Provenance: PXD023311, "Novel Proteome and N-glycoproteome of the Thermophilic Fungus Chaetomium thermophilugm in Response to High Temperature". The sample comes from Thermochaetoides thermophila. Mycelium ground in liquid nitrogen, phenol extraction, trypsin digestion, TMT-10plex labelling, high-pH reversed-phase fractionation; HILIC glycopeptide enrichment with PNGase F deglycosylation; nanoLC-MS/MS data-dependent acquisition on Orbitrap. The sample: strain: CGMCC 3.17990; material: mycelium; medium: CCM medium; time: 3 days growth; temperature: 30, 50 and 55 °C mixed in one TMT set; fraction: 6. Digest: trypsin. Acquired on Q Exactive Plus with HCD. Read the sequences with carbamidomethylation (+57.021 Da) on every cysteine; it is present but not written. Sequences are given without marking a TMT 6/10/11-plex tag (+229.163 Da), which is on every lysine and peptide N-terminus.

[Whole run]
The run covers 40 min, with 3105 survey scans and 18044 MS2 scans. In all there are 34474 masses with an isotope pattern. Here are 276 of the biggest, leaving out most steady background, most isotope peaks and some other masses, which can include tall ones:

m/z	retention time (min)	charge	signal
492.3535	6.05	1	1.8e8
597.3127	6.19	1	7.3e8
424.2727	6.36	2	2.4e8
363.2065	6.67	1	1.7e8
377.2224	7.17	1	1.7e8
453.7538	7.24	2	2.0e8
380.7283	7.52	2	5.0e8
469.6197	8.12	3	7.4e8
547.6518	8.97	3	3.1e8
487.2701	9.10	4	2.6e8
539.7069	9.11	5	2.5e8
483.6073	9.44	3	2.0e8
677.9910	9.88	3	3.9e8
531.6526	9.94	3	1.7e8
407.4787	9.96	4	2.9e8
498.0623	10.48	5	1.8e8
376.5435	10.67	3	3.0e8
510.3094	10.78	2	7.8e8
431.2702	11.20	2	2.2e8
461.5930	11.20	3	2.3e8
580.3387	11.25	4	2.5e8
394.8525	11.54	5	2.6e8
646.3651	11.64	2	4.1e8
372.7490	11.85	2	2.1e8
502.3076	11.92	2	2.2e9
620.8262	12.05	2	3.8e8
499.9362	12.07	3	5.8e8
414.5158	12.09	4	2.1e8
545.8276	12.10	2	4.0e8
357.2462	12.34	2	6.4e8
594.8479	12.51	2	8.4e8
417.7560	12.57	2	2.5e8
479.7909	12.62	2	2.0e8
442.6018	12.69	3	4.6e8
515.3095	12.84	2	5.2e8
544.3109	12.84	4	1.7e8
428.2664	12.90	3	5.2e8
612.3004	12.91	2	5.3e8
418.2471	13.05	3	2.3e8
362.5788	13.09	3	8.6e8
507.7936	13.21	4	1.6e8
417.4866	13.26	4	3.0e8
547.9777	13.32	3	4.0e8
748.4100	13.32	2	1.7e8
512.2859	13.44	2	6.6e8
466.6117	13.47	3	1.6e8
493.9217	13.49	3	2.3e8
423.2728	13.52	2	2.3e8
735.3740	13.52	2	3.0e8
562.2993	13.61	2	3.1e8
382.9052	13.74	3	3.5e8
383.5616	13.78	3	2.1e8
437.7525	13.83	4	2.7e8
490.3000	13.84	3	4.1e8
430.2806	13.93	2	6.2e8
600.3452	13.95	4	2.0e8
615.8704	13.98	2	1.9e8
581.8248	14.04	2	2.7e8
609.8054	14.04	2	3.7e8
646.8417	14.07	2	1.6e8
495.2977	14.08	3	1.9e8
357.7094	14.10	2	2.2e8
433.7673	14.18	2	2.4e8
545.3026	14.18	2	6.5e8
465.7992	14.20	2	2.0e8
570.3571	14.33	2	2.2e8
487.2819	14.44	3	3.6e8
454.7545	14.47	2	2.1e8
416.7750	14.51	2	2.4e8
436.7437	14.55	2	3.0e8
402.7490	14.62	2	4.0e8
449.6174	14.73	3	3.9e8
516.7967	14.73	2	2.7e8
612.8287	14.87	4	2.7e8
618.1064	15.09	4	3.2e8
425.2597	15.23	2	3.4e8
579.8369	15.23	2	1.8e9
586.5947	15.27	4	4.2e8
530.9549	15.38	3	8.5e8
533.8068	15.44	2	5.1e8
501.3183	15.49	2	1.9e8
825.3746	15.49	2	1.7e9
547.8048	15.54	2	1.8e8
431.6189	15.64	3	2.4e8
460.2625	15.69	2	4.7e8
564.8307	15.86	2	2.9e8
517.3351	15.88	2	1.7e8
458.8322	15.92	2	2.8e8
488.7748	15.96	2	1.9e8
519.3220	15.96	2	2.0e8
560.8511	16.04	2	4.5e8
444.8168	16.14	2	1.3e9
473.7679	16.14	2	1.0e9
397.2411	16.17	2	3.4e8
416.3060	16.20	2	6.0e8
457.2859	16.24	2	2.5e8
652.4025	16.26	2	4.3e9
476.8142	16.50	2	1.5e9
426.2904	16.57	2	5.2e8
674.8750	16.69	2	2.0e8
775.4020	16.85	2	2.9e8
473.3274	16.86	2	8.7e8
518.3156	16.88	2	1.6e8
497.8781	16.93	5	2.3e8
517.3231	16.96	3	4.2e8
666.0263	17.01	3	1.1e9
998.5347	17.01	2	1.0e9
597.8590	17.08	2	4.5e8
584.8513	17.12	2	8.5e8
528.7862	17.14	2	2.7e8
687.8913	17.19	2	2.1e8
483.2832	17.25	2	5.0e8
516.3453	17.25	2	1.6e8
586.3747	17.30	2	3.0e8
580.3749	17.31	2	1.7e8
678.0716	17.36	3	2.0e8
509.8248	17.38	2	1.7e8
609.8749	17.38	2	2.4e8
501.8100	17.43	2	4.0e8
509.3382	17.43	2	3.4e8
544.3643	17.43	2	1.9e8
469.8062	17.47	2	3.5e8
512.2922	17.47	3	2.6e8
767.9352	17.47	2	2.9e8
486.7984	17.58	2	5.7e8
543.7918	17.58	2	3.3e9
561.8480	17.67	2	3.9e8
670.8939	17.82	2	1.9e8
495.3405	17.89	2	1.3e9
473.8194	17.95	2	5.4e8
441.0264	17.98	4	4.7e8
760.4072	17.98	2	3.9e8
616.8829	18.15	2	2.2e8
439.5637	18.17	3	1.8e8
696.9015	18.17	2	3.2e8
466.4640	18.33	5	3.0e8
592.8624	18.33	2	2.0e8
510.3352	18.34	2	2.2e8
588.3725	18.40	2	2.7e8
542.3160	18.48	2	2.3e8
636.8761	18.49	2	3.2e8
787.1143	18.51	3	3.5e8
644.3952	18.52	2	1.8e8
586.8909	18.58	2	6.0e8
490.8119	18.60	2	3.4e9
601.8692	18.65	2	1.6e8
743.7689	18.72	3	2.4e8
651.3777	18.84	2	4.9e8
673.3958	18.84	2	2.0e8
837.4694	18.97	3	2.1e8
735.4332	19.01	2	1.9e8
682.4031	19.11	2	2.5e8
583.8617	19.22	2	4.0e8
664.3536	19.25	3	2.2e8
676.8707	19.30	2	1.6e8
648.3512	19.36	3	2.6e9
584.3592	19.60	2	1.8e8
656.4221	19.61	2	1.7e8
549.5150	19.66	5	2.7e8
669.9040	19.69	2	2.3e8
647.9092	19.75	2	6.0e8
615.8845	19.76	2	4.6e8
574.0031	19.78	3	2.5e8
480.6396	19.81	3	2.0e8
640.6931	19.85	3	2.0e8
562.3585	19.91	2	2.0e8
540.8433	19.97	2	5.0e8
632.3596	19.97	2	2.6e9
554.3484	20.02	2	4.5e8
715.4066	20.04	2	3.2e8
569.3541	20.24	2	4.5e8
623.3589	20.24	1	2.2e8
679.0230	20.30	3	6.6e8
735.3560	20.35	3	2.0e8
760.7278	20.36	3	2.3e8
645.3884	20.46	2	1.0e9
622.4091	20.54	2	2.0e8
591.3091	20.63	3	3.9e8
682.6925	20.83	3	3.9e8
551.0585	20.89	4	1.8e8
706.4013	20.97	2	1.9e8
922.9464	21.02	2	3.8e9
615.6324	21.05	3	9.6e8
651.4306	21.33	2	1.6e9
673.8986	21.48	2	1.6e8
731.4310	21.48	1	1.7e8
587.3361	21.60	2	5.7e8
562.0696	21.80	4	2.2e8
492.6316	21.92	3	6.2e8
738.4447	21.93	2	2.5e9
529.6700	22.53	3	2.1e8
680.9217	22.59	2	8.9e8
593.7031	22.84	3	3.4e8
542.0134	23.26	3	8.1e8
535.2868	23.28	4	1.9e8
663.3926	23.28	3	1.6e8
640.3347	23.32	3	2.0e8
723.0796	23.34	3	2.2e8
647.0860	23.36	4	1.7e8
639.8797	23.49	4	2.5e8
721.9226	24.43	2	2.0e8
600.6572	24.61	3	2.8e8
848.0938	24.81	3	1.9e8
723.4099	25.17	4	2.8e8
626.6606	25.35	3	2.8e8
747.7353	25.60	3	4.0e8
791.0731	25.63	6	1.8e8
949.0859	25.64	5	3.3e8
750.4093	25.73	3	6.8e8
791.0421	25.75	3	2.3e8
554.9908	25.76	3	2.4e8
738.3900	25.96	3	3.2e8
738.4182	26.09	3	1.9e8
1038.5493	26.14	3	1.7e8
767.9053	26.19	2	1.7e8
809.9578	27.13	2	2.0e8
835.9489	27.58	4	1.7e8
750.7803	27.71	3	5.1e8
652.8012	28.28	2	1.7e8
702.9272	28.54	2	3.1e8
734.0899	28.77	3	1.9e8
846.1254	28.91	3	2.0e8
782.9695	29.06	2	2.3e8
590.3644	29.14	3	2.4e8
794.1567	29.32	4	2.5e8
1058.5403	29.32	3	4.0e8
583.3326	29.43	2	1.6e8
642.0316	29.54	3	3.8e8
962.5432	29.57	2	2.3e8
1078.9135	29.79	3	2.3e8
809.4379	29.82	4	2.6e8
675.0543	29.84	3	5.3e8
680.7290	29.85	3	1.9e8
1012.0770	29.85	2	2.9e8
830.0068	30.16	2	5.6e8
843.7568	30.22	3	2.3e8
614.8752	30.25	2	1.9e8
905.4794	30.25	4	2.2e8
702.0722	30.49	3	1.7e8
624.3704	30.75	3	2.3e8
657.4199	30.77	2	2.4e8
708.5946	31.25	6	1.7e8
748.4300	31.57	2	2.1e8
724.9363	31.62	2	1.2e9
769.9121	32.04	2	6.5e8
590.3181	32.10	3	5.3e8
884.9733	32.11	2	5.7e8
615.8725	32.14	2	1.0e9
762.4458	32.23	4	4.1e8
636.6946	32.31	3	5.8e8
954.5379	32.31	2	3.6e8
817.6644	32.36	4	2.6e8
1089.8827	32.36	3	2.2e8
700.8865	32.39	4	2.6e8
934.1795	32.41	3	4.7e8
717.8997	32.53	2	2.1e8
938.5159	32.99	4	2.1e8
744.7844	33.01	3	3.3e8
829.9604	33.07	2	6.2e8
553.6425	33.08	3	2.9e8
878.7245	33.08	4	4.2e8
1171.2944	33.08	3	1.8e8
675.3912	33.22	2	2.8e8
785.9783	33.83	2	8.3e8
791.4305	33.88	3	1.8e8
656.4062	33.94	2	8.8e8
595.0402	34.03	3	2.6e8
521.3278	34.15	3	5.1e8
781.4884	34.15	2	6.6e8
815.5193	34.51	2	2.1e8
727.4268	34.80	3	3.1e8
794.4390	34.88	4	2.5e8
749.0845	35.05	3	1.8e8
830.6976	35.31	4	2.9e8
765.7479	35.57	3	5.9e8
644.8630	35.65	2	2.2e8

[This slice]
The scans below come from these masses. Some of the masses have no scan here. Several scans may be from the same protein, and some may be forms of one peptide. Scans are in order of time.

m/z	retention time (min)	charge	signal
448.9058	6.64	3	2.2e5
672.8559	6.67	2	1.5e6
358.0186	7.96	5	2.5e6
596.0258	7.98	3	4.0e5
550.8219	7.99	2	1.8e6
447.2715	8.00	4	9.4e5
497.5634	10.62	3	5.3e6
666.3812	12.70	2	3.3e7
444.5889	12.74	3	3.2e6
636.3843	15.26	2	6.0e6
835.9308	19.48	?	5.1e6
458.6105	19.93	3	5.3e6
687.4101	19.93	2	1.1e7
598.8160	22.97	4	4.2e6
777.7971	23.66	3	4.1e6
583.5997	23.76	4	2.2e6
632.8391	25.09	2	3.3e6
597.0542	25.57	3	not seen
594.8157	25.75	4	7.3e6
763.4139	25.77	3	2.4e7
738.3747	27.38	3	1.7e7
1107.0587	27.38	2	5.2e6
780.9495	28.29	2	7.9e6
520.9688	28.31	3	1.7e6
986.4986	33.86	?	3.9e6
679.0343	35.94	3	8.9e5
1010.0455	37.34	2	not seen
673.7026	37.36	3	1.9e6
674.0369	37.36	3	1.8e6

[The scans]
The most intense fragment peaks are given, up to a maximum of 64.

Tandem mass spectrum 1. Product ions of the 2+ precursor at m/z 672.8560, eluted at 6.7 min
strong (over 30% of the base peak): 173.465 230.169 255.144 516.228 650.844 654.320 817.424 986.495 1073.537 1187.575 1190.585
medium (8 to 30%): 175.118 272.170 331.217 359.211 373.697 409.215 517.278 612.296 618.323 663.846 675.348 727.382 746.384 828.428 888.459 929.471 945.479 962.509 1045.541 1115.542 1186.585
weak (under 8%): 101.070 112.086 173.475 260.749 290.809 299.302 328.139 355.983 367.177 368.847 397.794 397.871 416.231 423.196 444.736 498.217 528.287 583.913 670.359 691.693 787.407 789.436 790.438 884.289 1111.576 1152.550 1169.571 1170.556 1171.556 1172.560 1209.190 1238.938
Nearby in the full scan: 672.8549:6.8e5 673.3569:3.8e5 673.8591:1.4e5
Putative IDs: {"EGTTGAAAGQPR": "high"}
Peak annotations: y1 = 175.118, y2 = 272.170, y5 = 528.287, y7 = 670.359, y8 = 727.382, y9 = 828.428, y10 = 929.471, y11 = 986.495, b1 = 359.211, b2 = 416.231, b3 = 517.278, b4 = 618.323, b5 = 675.348, b6 = 746.384, b7 = 817.424, b8 = 888.459, b9 = 945.479, b10 = 1073.537, y2-NH3 = 255.144, a1 = 331.217, a10 = 1045.541, parent-H2O++ = 663.846, Q immonium = 101.070, R-NH3 immonium = 112.086, cleaved tag = 230.169

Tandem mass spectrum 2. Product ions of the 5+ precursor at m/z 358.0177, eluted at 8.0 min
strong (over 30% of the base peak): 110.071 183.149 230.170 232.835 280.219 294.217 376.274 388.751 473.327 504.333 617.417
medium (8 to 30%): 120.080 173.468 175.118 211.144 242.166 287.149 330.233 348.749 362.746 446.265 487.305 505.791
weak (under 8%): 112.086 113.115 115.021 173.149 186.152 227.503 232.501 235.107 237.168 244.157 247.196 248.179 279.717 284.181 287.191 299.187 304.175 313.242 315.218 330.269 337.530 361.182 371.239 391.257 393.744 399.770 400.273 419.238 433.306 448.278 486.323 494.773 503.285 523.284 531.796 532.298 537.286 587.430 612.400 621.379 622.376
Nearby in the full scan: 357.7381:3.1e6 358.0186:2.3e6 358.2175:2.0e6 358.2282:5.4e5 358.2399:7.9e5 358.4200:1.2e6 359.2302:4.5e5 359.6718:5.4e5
Putative IDs: {"KHGNDFRPK": "high"}
Peak annotations: y1 = 376.274, y2 = 473.327, y2++ = 237.168, y3++ = 315.218, y4++ = 388.751, y5++ = 446.265, y6++ = 503.285, y7++ = 531.796, b1 = 587.430, b1++ = 294.217, b2++ = 362.746, b2+++ = 242.166, b3++ = 391.257, b4++ = 448.278, b4+++ = 299.187, b5++ = 505.791, b5+++ = 337.530, y3-NH3 = 612.400, y6-NH3++ = 494.773, y7-NH3++ = 523.284, H immonium = 110.071, R-NH3 immonium = 112.086, F immonium = 120.080, cleaved tag = 230.170, y7++ 13C = 532.298

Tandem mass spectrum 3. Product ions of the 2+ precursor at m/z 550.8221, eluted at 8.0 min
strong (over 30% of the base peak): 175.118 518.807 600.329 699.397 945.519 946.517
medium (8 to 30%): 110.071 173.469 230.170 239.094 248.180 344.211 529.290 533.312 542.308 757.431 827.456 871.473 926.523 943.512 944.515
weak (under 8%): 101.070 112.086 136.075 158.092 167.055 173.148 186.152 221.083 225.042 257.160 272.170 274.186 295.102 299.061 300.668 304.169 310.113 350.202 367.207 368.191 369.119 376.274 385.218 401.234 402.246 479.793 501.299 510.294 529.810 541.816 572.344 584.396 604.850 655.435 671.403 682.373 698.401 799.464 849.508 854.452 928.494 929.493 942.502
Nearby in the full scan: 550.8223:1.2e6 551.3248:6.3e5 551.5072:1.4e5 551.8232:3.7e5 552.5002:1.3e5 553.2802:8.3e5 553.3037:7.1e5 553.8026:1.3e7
Putative IDs: {"NGQAVQVR": "high"}
Peak annotations: y1 = 175.118, y2 = 274.186, y3 = 402.246, y7 = 757.431, b1 = 344.211, b2 = 401.234, b3 = 529.290, b4 = 600.329, b5 = 699.397, b6 = 827.456, b7 = 926.523, y1-NH3 = 158.092, y2-NH3 = 257.160, y3-NH3 = 385.218, b5-NH3 = 682.373, a3 = 501.299, a5 = 671.403, a6 = 799.464, parent-H2O++ = 541.816, parent-NH3++ = 542.308, Q immonium = 101.070, R-NH3 immonium = 112.086, cleaved tag = 230.170

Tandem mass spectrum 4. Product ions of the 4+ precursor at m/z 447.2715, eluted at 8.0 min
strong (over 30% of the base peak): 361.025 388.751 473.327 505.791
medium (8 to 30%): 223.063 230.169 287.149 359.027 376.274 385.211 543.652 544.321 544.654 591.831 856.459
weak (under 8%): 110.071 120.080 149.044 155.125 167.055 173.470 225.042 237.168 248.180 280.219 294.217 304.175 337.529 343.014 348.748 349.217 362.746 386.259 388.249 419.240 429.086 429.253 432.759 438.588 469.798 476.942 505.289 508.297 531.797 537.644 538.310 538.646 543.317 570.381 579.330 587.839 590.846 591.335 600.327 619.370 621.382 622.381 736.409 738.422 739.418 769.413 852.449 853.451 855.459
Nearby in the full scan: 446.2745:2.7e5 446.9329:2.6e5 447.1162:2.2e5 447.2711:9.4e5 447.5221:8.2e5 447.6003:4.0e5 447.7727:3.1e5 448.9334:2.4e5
Same neutral mass as scan 2, in a different charge state and at about the same time. Recurring here: scan 2's b2++, b5++, b5+++, y1, y2, y2++, y4++ and y7++.
Putative IDs: {"KHGNDFRPK": "high"}
Peak annotations: y1 = 376.274, y2 = 473.327, y2++ = 237.168, y4++ = 388.751, y7++ = 531.797, y8++ = 600.327, b1++ = 294.217, b2++ = 362.746, b5++ = 505.791, b5+++ = 337.529, b6++ = 579.330, b7+++ = 438.588, internal FR = 304.175, H immonium = 110.071, F immonium = 120.080, cleaved tag = 230.169

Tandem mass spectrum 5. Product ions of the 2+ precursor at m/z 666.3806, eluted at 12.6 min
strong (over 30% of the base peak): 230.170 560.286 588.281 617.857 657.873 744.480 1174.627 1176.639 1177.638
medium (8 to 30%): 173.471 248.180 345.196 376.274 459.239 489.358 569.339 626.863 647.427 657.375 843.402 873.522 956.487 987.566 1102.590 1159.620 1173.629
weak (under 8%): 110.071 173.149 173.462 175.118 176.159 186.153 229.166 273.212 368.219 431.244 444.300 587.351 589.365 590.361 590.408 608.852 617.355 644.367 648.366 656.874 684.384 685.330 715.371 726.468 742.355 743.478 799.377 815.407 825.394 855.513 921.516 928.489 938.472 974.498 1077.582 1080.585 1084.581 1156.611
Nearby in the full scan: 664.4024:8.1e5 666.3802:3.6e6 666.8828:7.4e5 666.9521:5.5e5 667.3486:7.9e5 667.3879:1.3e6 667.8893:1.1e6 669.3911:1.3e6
Putative IDs: {"DNEPGTLK": "high"}
Peak annotations: y1 = 376.274, y2 = 489.358, y3 = 590.408, y4 = 647.427, y5 = 744.480, y6 = 873.522, y7 = 987.566, b1 = 345.196, b2 = 459.239, b3 = 588.281, b4 = 685.330, b5 = 742.355, b6 = 843.402, b7 = 956.487, y5-H2O = 726.468, y6-H2O = 855.513, b6-H2O = 825.394, b7-H2O = 938.472, a2 = 431.244, a3 = 560.286, a6 = 815.407, a7 = 928.489, parent-H2O++ = 657.375, parent-NH3++ = 657.873, cleaved tag = 230.170

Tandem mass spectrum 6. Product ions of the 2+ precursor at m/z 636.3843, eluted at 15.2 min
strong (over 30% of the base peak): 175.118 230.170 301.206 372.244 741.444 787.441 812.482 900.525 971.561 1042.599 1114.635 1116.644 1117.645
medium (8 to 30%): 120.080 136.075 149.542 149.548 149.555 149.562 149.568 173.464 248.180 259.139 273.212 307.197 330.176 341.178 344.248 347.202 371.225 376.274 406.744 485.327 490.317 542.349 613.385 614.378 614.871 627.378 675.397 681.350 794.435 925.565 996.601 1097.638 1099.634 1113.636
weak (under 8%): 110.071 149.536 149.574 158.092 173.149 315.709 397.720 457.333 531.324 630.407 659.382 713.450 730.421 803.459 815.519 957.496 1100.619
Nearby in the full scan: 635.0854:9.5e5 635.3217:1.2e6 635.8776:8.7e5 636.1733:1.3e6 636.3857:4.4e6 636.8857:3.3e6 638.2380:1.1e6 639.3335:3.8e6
Putative IDs: {"AALGAQAIATR": "high"}
Peak annotations: y1 = 175.118, y3 = 347.202, y5 = 531.324, y6 = 659.382, y7 = 730.421, y8 = 787.441, y9 = 900.525, y10 = 971.561, b1 = 301.206, b2 = 372.244, b3 = 485.327, b4 = 542.349, b5 = 613.385, b6 = 741.444, b7 = 812.482, b8 = 925.565, b9 = 996.601, y1-NH3 = 158.092, y2-NH3 = 259.139, y3-NH3 = 330.176, a1 = 273.212, a2 = 344.248, a3 = 457.333, a6 = 713.450, parent-H2O++ = 627.378, cleaved tag = 230.170

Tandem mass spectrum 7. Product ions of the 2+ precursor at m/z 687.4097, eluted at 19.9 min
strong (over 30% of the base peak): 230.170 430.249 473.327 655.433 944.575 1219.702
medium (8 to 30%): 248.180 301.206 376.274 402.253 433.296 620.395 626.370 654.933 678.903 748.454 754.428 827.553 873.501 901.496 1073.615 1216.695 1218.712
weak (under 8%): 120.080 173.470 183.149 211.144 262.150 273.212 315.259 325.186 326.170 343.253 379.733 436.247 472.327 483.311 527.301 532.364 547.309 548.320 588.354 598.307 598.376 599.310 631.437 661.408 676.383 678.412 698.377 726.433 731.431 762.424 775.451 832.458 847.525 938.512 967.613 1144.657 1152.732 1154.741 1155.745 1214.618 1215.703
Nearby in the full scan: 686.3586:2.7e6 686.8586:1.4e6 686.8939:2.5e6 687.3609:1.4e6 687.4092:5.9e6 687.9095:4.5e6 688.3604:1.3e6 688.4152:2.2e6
Putative IDs: {"AEPVQFPK": "high"}
Peak annotations: y1 = 376.274, y2 = 473.327, y3 = 620.395, y4 = 748.454, y5 = 847.525, y6 = 944.575, y7 = 1073.615, b1 = 301.206, b2 = 430.249, b3 = 527.301, b4 = 626.370, b5 = 754.428, b6 = 901.496, y4-NH3 = 731.431, a1 = 273.212, a2 = 402.253, a4 = 598.376, a5 = 726.433, a6 = 873.501, parent-H2O++ = 678.412, parent-NH3++ = 678.903, internal PVQ = 325.186, internal EPV = 326.170, F immonium = 120.080, cleaved tag = 230.170

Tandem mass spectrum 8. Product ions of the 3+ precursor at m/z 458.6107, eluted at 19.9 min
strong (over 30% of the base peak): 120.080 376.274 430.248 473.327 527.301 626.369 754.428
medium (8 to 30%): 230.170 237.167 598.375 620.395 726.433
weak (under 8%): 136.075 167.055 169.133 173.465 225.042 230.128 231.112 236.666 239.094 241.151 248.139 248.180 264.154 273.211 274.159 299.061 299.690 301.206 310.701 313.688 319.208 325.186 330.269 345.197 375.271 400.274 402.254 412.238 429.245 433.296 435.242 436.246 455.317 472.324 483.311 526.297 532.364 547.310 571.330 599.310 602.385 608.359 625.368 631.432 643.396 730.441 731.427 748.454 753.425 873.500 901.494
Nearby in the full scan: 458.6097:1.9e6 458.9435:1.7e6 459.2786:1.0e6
The same neutral mass as scan 7, at another charge and at about the same time. The peaks in common include that scan's b3, b4, b5, b6, y1, y2, y3 and y4.
Putative IDs: {"AEPVQFPK": "high"}
Peak annotations: y1 = 376.274, y2 = 473.327, y2++ = 237.167, y3 = 620.395, y3++ = 310.701, y4 = 748.454, b1 = 301.206, b2 = 430.248, b3 = 527.301, b4 = 626.369, b5 = 754.428, b6 = 901.494, y2-H2O = 455.317, y3-H2O = 602.385, y4-H2O = 730.441, y4-NH3 = 731.427, b2-H2O = 412.238, b4-H2O = 608.359, a1 = 273.211, a2 = 402.254, a4 = 598.375, a5 = 726.433, a6 = 873.500, internal PVQ = 325.186, F immonium = 120.080, cleaved tag = 230.170

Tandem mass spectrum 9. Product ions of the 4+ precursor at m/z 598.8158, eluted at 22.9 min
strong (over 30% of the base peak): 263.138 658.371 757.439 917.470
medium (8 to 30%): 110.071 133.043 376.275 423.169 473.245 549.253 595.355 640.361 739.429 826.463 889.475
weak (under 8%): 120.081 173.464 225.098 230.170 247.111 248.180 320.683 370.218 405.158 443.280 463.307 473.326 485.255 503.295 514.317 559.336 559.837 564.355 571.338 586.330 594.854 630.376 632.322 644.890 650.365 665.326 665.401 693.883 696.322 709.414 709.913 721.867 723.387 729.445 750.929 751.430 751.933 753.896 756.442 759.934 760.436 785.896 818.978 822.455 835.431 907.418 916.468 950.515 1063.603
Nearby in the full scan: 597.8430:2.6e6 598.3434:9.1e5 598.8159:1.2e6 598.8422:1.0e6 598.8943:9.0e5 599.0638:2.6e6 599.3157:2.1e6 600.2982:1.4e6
Putative IDs: {"GM(+15.99)DFPNVSHVIQVHLPSNR": "high"}
Peak annotations: y4 = 473.245, y5 = 586.330, y6 = 723.387, y7 = 822.455, y8 = 950.515, y9 = 1063.603, y11++ = 650.365, y12++ = 693.883, b3 = 549.253, b4 = 696.322, b6 = 907.418, b10++ = 665.326, b11++ = 721.867, b12++ = 785.896, b13++ = 835.431, b3-CH4SO = 485.255, b4-CH4SO = 632.322, H immonium = 110.071, F immonium = 120.081, cleaved tag = 230.170

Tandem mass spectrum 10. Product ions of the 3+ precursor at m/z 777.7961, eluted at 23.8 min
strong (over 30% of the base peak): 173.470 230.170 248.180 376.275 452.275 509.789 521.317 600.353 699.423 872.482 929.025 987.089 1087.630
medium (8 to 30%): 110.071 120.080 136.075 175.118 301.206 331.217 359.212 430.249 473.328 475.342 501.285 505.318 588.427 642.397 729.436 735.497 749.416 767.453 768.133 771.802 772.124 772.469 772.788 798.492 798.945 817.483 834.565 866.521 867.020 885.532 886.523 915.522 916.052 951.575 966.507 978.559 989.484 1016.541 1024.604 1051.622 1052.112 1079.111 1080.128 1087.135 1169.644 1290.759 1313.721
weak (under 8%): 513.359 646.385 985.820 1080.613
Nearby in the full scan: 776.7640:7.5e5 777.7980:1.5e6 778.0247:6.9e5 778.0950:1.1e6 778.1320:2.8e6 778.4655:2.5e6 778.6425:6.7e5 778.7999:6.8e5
Putative IDs: {"EAAVVVSRPGSGSAVFLVK": "high"}
Peak annotations: y1 = 376.275, y2 = 475.342, y3 = 588.427, y4 = 735.497, y5 = 834.565, y11 = 1290.759, y13++ = 767.453, y15++ = 866.521, y16++ = 916.052, y17++ = 951.575, y18++ = 987.089, b1 = 359.212, b2 = 430.249, b3 = 501.285, b4 = 600.353, b5 = 699.423, b6 = 798.492, b7 = 885.532, b8++ = 521.317, b14++ = 749.416, b15++ = 798.945, b16++ = 872.482, b17++ = 929.025, b18++ = 978.559, b8-NH3 = 1024.604, a1 = 331.217, parent-H2O+++ = 771.802, parent-NH3+++ = 772.124, F immonium = 120.080, cleaved tag = 230.170, y15++ 13C = 867.020

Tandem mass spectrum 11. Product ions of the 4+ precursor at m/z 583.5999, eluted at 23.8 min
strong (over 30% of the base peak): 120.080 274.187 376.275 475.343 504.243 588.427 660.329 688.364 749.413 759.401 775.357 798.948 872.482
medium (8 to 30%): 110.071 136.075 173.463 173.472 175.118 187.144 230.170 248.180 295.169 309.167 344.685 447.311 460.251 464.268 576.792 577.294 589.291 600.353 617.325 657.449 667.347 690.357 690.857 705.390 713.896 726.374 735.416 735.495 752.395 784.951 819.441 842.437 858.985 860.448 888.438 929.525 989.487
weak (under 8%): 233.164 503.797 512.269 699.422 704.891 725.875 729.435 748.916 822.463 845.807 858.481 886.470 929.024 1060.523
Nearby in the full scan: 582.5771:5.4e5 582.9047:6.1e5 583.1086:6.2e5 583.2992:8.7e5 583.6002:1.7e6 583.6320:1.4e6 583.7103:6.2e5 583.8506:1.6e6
The same neutral mass as scan 10, at another charge and at about the same time. Recurring here: that scan's b14++, b15++, b16++, b17++, y1, y2, y3 and y4.
Putative IDs: {"EAAVVVSRPGSGSAVFLVK": "fairly high"}
Peak annotations: y1 = 376.275, y2 = 475.343, y3 = 588.427, y4 = 735.495, b4 = 600.353, b5 = 699.422, b13++ = 713.896, b14++ = 749.413, b15++ = 798.948, b16++ = 872.482, b17++ = 929.024, b13-H2O++ = 704.891, F immonium = 120.080, cleaved tag = 230.170, b13-H2O++ 13C = 705.390, b17++ 13C = 929.525
Probable second peptide in the scan: NCIAATLDAEADVR, charge 3, m/z 583.30; its peaks: y1 = 175.118, y2 = 274.187, y4 = 460.251, b2 = 504.243, y5 = 589.291, b3 = 617.325, y6 = 660.329, b4 = 688.364, b5 = 759.401, y7 = 775.357, b6 = 860.448, y8 = 888.438, y9 = 989.487, y10 = 1060.523

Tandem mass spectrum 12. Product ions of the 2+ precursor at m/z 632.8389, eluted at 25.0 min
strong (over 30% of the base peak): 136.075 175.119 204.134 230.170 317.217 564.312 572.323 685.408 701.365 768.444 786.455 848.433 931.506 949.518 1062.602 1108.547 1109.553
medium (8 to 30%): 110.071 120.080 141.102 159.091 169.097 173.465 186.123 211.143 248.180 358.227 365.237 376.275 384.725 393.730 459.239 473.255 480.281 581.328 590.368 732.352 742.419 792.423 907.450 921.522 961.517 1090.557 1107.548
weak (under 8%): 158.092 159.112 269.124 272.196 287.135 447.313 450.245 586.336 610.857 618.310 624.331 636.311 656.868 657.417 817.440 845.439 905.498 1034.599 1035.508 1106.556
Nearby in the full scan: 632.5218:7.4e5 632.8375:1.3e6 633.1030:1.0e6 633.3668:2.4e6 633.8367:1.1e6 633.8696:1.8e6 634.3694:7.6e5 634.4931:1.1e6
Putative IDs: {"QDLDFLER": "high"}
Peak annotations: y1 = 175.119, y4 = 564.312, y6 = 792.423, y7 = 907.450, b1 = 358.227, b2 = 473.255, b3 = 586.336, b4 = 701.365, b5 = 848.433, b6 = 961.517, b7 = 1090.557, y1-NH3 = 158.092, y2-NH3 = 287.135, parent-NH3++ = 624.331, F immonium = 120.080, cleaved tag = 230.170

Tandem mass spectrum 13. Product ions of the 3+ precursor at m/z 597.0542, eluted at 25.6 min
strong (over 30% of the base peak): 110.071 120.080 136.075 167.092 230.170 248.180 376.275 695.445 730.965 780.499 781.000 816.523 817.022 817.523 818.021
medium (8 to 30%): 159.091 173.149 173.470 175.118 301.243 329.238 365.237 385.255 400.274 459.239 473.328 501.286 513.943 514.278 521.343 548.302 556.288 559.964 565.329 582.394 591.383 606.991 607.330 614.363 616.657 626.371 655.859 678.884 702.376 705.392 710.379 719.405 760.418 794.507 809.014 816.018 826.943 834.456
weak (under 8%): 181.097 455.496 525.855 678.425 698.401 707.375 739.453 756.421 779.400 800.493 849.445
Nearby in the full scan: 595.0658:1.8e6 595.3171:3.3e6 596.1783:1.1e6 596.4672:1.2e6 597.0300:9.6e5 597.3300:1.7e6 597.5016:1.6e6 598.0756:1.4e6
Putative IDs: no peptide assigned

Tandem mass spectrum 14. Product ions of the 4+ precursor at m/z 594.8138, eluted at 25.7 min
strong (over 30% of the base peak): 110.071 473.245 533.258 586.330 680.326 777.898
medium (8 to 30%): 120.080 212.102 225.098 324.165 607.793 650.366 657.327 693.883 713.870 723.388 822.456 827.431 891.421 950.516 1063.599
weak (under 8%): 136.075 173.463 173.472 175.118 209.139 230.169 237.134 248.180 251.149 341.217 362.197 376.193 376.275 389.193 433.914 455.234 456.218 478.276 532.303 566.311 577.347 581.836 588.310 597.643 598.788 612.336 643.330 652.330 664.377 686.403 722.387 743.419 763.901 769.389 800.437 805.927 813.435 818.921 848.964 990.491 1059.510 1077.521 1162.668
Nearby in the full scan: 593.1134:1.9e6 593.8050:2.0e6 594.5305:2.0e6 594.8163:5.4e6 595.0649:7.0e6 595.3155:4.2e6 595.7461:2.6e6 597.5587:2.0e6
Relative to scan 9, the neutral mass is about 16.01 Da lighter. The peaks in common include that scan's y4, y5, y6, y7, y8, y9, y11++ and y12++. Moved by the same mass, divided by the ion's charge: that scan's b3 to 533.258, b4 to 680.326, b6 to 891.421, b10++ to 657.327, b11++ to 713.870.
Putative IDs: {"GMDFPNVSHVIQVHLPSNR": "high"}
Peak annotations: y1 = 175.118, y3 = 376.193, y4 = 473.245, y5 = 586.330, y6 = 723.388, y6++ = 362.197, y7 = 822.456, y8 = 950.516, y9 = 1063.599, y9++ = 532.303, y10 = 1162.668, y10++ = 581.836, y11++ = 650.366, y11+++ = 433.914, y12++ = 693.883, y13++ = 743.419, y14++ = 800.437, y15++ = 848.964, y15+++ = 566.311, b3 = 533.258, b4 = 680.326, b6 = 891.421, b7 = 990.491, b8 = 1077.521, b9++ = 607.793, b10++ = 657.327, b11++ = 713.870, b12++ = 777.898, b13++ = 827.431, b14+++ = 597.643, y4-H2O = 455.234, y4-NH3 = 456.218, b8-H2O = 1059.510, b9-H2O++ = 598.788, b12-NH3++ = 769.389, b13-NH3++ = 818.921, a4 = 652.330, internal HV-CO = 209.139, internal PN = 212.102, internal SH = 225.098, internal HV = 237.134, internal HL = 251.149, internal VSH = 324.165, internal VIQ = 341.217, internal HVIQ = 478.276, H immonium = 110.071, F immonium = 120.080, cleaved tag = 230.169

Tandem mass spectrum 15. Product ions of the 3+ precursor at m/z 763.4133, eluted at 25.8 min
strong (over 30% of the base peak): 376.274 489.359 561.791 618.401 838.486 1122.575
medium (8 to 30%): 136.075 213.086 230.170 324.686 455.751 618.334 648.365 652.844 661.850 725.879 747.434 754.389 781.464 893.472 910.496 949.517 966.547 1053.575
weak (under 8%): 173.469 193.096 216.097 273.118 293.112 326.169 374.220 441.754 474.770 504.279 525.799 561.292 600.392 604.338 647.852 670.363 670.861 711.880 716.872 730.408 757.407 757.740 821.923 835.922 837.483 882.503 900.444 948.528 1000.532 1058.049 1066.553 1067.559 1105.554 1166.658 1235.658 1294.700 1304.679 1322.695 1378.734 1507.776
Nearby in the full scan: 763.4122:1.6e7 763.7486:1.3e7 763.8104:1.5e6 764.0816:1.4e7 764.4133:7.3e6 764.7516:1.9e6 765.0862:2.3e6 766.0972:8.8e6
Putative IDs: {"RFDVYPDISQGYELK": "high"}
Peak annotations: y1 = 376.274, y2 = 489.359, y3 = 618.401, y4 = 781.464, y5 = 838.486, y6 = 966.547, y7 = 1053.575, y8 = 1166.658, y10 = 1378.734, b3 = 648.365, b3++ = 324.686, b4 = 747.434, b4++ = 374.220, b5 = 910.496, b5++ = 455.751, b6++ = 504.279, b7 = 1122.575, b7++ = 561.791, b8 = 1235.658, b8++ = 618.334, b9 = 1322.695, b9++ = 661.850, b10++ = 725.879, b11 = 1507.776, b11++ = 754.389, b12++ = 835.922, b13++ = 900.444, y3-H2O = 600.392, y6-H2O = 948.528, y6-NH3 = 949.517, y6-H2O++ = 474.770, b4-NH3 = 730.408, b5-NH3 = 893.472, b7-NH3 = 1105.554, b9-H2O = 1304.679, b9-H2O++ = 652.844, b10-H2O++ = 716.872, a5 = 882.503, a9 = 1294.700, parent-H2O+++ = 757.407, parent-NH3+++ = 757.740, internal PD = 213.086, internal SQ = 216.097, internal SQG = 273.118, internal YE = 293.112, internal PDI = 326.169, Y immonium = 136.075, cleaved tag = 230.170

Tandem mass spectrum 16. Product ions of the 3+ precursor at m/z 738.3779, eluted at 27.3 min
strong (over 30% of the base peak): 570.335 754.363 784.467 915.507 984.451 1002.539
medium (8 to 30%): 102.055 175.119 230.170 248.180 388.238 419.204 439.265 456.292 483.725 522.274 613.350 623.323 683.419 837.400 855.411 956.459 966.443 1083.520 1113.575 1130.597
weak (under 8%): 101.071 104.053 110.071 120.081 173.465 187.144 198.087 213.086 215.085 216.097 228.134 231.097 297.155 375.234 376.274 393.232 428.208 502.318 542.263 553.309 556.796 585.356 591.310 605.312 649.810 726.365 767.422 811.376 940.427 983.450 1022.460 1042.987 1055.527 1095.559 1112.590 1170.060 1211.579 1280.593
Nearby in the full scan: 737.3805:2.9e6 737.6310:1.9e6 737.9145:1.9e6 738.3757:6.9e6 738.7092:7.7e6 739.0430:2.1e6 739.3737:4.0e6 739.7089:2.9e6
Putative IDs: {"YETMTEVQSMTINPALR": "high"}
Peak annotations: y1 = 175.119, y4 = 456.292, y5 = 570.335, y6 = 683.419, y7 = 784.467, y8 = 915.507, y9 = 1002.539, y10 = 1130.597, b1 = 393.232, b2 = 522.274, b3 = 623.323, b4 = 754.363, b5 = 855.411, b6 = 984.451, b7 = 1083.520, b8 = 1211.579, y4-NH3 = 439.265, y5-NH3 = 553.309, y10-H2O = 1112.590, y10-NH3 = 1113.575, y10-H2O++ = 556.796, b3-H2O = 605.312, b5-H2O = 837.400, b6-H2O = 966.443, b9-H2O = 1280.593, a4 = 726.365, a6 = 956.459, a7 = 1055.527, internal QS-H2O = 198.087, internal ET-H2O = 213.086, internal QS = 216.097, internal VQ = 228.134, internal ET = 231.097, Q immonium = 101.071, E immonium = 102.055, M immonium = 104.053, cleaved tag = 230.170

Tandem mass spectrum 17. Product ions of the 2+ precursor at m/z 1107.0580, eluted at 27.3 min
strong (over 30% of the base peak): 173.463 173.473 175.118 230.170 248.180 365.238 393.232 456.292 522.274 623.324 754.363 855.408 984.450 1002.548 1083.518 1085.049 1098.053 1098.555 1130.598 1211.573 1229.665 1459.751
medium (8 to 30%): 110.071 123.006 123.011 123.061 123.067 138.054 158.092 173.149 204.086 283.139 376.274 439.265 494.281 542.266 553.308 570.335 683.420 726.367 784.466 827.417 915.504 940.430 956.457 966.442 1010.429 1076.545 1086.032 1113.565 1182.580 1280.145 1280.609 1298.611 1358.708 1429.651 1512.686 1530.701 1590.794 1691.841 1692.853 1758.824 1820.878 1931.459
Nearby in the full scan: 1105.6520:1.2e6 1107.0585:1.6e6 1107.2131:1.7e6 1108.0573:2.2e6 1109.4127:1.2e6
Same neutral mass as scan 16, at another charge and at about the same time. The peaks in common include that scan's b8, y1, y4, y5, y6, y7, y8 and y10.
Putative IDs: {"YETMTEVQSMTINPALR": "high"}
Peak annotations: y1 = 175.118, y4 = 456.292, y5 = 570.335, y6 = 683.420, y7 = 784.466, y8 = 915.504, y10 = 1130.598, y11 = 1229.665, y12 = 1358.708, y13 = 1459.751, y14 = 1590.794, y15 = 1691.841, y16 = 1820.878, b1 = 393.232, b2 = 522.274, b3 = 623.324, b4 = 754.363, b5 = 855.408, b6 = 984.450, b7 = 1083.518, b8 = 1211.573, b9 = 1298.611, b10 = 1429.651, b11 = 1530.701, y1-NH3 = 158.092, y4-NH3 = 439.265, y5-NH3 = 553.308, y10-NH3 = 1113.565, b6-H2O = 966.442, b9-H2O = 1280.609, b11-H2O = 1512.686, a1 = 365.238, a2 = 494.281, a4 = 726.367, a5 = 827.417, a6 = 956.457, parent-H2O++ = 1098.053, parent-NH3++ = 1098.555, internal NPA = 283.139, cleaved tag = 230.170, y15 13C = 1692.853

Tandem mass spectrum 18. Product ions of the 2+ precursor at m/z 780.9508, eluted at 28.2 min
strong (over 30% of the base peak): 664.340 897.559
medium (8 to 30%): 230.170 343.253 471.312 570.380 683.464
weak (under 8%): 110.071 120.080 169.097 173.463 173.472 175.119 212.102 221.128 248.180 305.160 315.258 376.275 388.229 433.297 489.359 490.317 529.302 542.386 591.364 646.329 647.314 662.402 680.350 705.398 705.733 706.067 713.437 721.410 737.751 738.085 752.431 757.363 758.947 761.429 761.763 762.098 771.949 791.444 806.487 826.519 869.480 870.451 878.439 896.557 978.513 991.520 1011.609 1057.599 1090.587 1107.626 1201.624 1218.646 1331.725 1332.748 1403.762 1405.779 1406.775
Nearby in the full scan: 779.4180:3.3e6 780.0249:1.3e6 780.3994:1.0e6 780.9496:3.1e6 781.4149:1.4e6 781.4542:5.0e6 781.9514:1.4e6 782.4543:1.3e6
Putative IDs: {"IQVLVDPSGTFR": "high"}
Peak annotations: y1 = 175.119, y6 = 664.340, y8 = 878.439, y9 = 991.520, y10 = 1090.587, y11 = 1218.646, b1 = 343.253, b2 = 471.312, b3 = 570.380, b4 = 683.464, b6 = 897.559, y2-NH3 = 305.160, y6-H2O = 646.329, y6-NH3 = 647.314, y11-NH3 = 1201.624, a1 = 315.258, a3 = 542.386, parent-H2O++ = 771.949, F immonium = 120.080, cleaved tag = 230.170

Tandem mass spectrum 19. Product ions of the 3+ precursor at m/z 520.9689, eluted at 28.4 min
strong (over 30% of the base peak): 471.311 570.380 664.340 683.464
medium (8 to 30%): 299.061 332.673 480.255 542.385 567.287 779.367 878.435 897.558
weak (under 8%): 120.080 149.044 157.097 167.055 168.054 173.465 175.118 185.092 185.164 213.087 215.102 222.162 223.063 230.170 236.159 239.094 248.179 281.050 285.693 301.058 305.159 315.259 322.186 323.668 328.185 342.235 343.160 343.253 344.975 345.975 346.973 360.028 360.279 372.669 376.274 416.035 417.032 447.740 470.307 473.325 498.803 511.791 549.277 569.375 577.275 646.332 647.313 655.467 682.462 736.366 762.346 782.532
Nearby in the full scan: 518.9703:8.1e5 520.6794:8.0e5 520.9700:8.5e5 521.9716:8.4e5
The same neutral mass as scan 18, in a different charge state and at about the same time. The peaks in common include that scan's b1, b2, b3, b4, b6, y1, y6 and y8.
Putative IDs: {"IQVLVDPSGTFR": "high"}
Peak annotations: y1 = 175.118, y2 = 322.186, y4 = 480.255, y5 = 567.287, y6 = 664.340, y6++ = 332.673, y7 = 779.367, y8 = 878.435, b1 = 343.253, b2 = 471.311, b3 = 570.380, b4 = 683.464, b5 = 782.532, b6 = 897.558, y2-NH3 = 305.159, y5-H2O = 549.277, y6-H2O = 646.332, y6-NH3 = 647.313, y6-H2O++ = 323.668, y7-NH3 = 762.346, a1 = 315.259, a3 = 542.385, a4 = 655.467, internal PS-CO = 157.097, internal PS = 185.092, internal DP = 213.087, internal VD = 215.102, internal LVD = 328.185, internal PSGT = 343.160, F immonium = 120.080, cleaved tag = 230.170

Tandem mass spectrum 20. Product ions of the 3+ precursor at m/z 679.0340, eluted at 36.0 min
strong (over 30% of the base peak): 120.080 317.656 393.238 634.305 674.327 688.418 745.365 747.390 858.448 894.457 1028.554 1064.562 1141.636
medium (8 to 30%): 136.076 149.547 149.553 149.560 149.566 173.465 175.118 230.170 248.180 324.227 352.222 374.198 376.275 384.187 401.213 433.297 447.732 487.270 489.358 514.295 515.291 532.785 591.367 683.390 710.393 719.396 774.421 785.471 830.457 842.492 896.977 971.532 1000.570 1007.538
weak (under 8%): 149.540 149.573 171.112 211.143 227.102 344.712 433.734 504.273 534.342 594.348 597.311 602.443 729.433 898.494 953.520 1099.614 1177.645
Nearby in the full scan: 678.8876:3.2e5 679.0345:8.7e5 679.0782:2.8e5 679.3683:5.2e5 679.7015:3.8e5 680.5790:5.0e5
Putative IDs: {"GEAM(+15.99)LFLGILACLPER": "high"}
Peak annotations: y1 = 175.118, y3 = 401.213, y4 = 514.295, y5 = 674.327, y6 = 745.365, y7 = 858.448, y8 = 971.532, y9 = 1028.554, y10 = 1141.636, b3 = 487.270, b4 = 634.305, b5 = 747.390, b6 = 894.457, b7 = 1007.538, b8 = 1064.562, b9 = 1177.645, y3-NH3 = 384.187, y8-H2O = 953.520, b5-CH4SO = 683.390, b6-CH4SO = 830.457, b8-CH4SO = 1000.570, a5 = 719.396, internal LG = 171.112, internal LP = 211.143, internal PE = 227.102, F immonium = 120.080, cleaved tag = 230.170

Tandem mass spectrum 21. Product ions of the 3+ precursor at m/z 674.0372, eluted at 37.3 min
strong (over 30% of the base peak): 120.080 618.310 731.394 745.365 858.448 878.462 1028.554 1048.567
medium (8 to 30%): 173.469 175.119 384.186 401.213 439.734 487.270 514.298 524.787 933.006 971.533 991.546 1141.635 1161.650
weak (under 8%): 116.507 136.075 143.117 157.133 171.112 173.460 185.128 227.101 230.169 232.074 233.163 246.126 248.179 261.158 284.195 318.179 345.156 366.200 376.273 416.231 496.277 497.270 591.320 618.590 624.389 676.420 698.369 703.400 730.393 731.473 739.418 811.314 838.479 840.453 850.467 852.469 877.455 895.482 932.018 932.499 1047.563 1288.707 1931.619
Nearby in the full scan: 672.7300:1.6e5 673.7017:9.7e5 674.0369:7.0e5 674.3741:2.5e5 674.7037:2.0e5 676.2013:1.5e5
Putative IDs: {"GEAMLFLGILACLPER selected as M+1": "high"}
Peak annotations: y1 = 175.119, y3 = 401.213, y4 = 514.298, y6 = 745.365, y7 = 858.448, y8 = 971.533, y9 = 1028.554, y10 = 1141.635, y11 = 1288.707, b2 = 416.231, b3 = 487.270, b4 = 618.310, b5 = 731.394, b6 = 878.462, b7 = 991.546, b8 = 1048.567, b9 = 1161.650, y3-NH3 = 384.186, y4-NH3 = 497.270, a5 = 703.400, a6 = 850.467, internal LG-CO = 143.117, internal LA-CO = 157.133, internal LG = 171.112, internal LA = 185.128, internal PE = 227.101, internal AC = 232.074, internal LF-CO = 233.163, internal LF = 261.158, internal LGI = 284.195, internal FLG = 318.179, internal LAC = 345.156, F immonium = 120.080, cleaved tag = 230.169

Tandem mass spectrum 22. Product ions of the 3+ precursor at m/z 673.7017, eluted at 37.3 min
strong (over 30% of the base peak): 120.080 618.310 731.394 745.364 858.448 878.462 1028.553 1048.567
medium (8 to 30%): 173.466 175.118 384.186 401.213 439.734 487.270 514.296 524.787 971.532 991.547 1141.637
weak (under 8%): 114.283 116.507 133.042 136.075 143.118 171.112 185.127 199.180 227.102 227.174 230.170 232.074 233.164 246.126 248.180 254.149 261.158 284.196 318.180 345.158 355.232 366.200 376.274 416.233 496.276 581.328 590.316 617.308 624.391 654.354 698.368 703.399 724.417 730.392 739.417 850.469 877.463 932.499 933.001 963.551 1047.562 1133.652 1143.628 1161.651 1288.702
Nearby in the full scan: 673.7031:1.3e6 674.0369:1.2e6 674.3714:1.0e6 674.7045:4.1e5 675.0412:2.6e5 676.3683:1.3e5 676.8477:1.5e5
Against scan 20, this peptide measures about 16.00 Da lighter. Recurring here: scan 20's y1, y3, y4, y6, y7, y8, y9 and y10. Shifted by that mass: that scan's b4 to 618.310, b5 to 731.394, b6 to 878.462, b7 to 991.547, b8 to 1048.567.
Putative IDs: {"GEAMLFLGILACLPER": "high"}
Peak annotations: y1 = 175.118, y3 = 401.213, y4 = 514.296, y6 = 745.364, y7 = 858.448, y8 = 971.532, y9 = 1028.553, y10 = 1141.637, y11 = 1288.702, b2 = 416.233, b3 = 487.270, b4 = 618.310, b5 = 731.394, b6 = 878.462, b7 = 991.547, b8 = 1048.567, b9 = 1161.651, y3-NH3 = 384.186, a4 = 590.316, a5 = 703.399, a6 = 850.469, a7 = 963.551, a9 = 1133.652, internal LG-CO = 143.118, internal LG = 171.112, internal LA = 185.127, internal IL-CO = 199.180, internal PE = 227.102, internal IL = 227.174, internal AC = 232.074, internal LF-CO = 233.164, internal LF = 261.158, internal LGI = 284.196, internal FLG = 318.180, internal LAC = 345.158, internal GILA = 355.232, F immonium = 120.080, C(cam) immonium = 133.042, cleaved tag = 230.170

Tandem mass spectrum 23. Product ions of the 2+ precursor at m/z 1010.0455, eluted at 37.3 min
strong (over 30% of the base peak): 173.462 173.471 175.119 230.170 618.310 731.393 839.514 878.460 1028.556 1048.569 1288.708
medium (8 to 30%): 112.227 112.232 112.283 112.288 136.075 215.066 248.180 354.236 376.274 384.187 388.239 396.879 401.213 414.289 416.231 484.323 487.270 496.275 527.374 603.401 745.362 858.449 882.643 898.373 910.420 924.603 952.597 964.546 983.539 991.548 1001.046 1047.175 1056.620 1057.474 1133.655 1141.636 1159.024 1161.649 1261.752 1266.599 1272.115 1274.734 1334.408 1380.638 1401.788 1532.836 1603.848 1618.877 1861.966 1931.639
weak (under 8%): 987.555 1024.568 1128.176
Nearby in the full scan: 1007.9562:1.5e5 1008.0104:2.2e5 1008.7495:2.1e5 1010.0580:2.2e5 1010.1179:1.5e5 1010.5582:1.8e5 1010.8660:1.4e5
The same neutral mass as scan 22, at another charge and at about the same time. Recurring here: scan 22's b9, y1, y3, y6, y7, y9, y10 and y11.
Putative IDs: {"GEAMLFLGILACLPER": "high"}
Peak annotations: y1 = 175.119, y3 = 401.213, y6 = 745.362, y7 = 858.449, y9 = 1028.556, y10 = 1141.636, y11 = 1288.708, y12 = 1401.788, y13 = 1532.836, y14 = 1603.848, b2 = 416.231, b3 = 487.270, b4 = 618.310, b5 = 731.393, b6 = 878.460, b7 = 991.548, b8 = 1048.569, b9 = 1161.649, b10 = 1274.734, b13 = 1618.877, y3-NH3 = 384.187, a2 = 388.239, a9 = 1133.655, parent-H2O++ = 1001.046, cleaved tag = 230.170

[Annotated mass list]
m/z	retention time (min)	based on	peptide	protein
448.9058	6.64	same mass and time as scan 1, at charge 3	EGTTGAAAGQPR	Conserved oligomeric Golgi complex subunit 4 (G0SCB4)
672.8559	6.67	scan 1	EGTTGAAAGQPR	Conserved oligomeric Golgi complex subunit 4 (G0SCB4)
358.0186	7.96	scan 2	KHGNDFRPK	Galactokinase (G0S4K4)
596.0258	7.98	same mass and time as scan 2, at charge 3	KHGNDFRPK	Galactokinase (G0S4K4)
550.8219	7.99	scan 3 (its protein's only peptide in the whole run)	NGQAVQVR	Fumarylacetoacetase-like C-terminal domain-containing protein (G0S640) (rests on one peptide)
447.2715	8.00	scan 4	KHGNDFRPK	Galactokinase (G0S4K4)
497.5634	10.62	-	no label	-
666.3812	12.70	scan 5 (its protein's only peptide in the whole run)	DNEPGTLK	ABM domain-containing protein (G0S3F9) (rests on one peptide)
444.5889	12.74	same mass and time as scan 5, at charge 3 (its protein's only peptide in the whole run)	DNEPGTLK	ABM domain-containing protein (G0S3F9) (rests on one peptide)
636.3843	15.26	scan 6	AALGAQAIATR	Conserved oligomeric Golgi complex subunit 4 (G0SCB4)
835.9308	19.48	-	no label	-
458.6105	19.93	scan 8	AEPVQFPK	Galactokinase (G0S4K4)
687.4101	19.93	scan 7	AEPVQFPK	Galactokinase (G0S4K4)
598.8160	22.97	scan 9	GM(+15.99)DFPNVSHVIQVHLPSNR	ATP-dependent RNA helicase (G0S5I5)
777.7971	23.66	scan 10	EAAVVVSRPGSGSAVFLVK	Galactokinase (G0S4K4)
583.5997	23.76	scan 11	EAAVVVSRPGSGSAVFLVK	Galactokinase (G0S4K4)
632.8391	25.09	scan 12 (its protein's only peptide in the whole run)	QDLDFLER	Mannosyl-oligosaccharide glucosidase (G0RY98) (rests on one peptide)
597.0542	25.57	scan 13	no label	-
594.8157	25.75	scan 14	GMDFPNVSHVIQVHLPSNR	ATP-dependent RNA helicase (G0S5I5)
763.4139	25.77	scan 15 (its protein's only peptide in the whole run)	RFDVYPDISQGYELK	Hydrolase-like protein (G0SE61) (rests on one peptide)
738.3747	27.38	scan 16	YETMTEVQSMTINPALR	ATP-dependent RNA helicase (G0S5I5)
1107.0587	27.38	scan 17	YETMTEVQSMTINPALR	ATP-dependent RNA helicase (G0S5I5)
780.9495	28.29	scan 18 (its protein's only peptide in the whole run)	IQVLVDPSGTFR	Poly [ADP-ribose] polymerase (G0SD40) (rests on one peptide)
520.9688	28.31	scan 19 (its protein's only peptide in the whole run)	IQVLVDPSGTFR	Poly [ADP-ribose] polymerase (G0SD40) (rests on one peptide)
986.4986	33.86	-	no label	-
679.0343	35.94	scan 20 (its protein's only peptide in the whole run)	GEAM(+15.99)LFLGILACLPER	N-acetyltransferase-like protein (G0SC02) (rests on one peptide)
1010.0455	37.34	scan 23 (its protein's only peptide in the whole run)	GEAMLFLGILACLPER	N-acetyltransferase-like protein (G0SC02) (rests on one peptide)
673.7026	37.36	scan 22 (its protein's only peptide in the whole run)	GEAMLFLGILACLPER	N-acetyltransferase-like protein (G0SC02) (rests on one peptide)
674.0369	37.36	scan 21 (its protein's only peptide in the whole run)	GEAMLFLGILACLPER selected as M+1	N-acetyltransferase-like protein (G0SC02) (rests on one peptide)

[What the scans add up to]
- Scans 1 and 6: 2 peptides of Conserved oligomeric Golgi complex subunit 4 (CTHT_0056620, G0SCB4, Chaetomium thermophilum). These scans cover residues 65-75 and 241-252 of its 808 residues.
- Scans 2, 4, 7, 8, 10 and 11: 3 peptides of Galactokinase (CTHT_0031320, G0S4K4, Chaetomium thermophilum). These scans cover residues 142-150, 236-243 and 500-518 of its 519 residues.
- Scans 9, 14, 16 and 17: 2 peptides of ATP-dependent RNA helicase (CTHT_0033080, G0S5I5, Chaetomium thermophilum). These scans cover residues 98-114 and 420-438 of its 632 residues.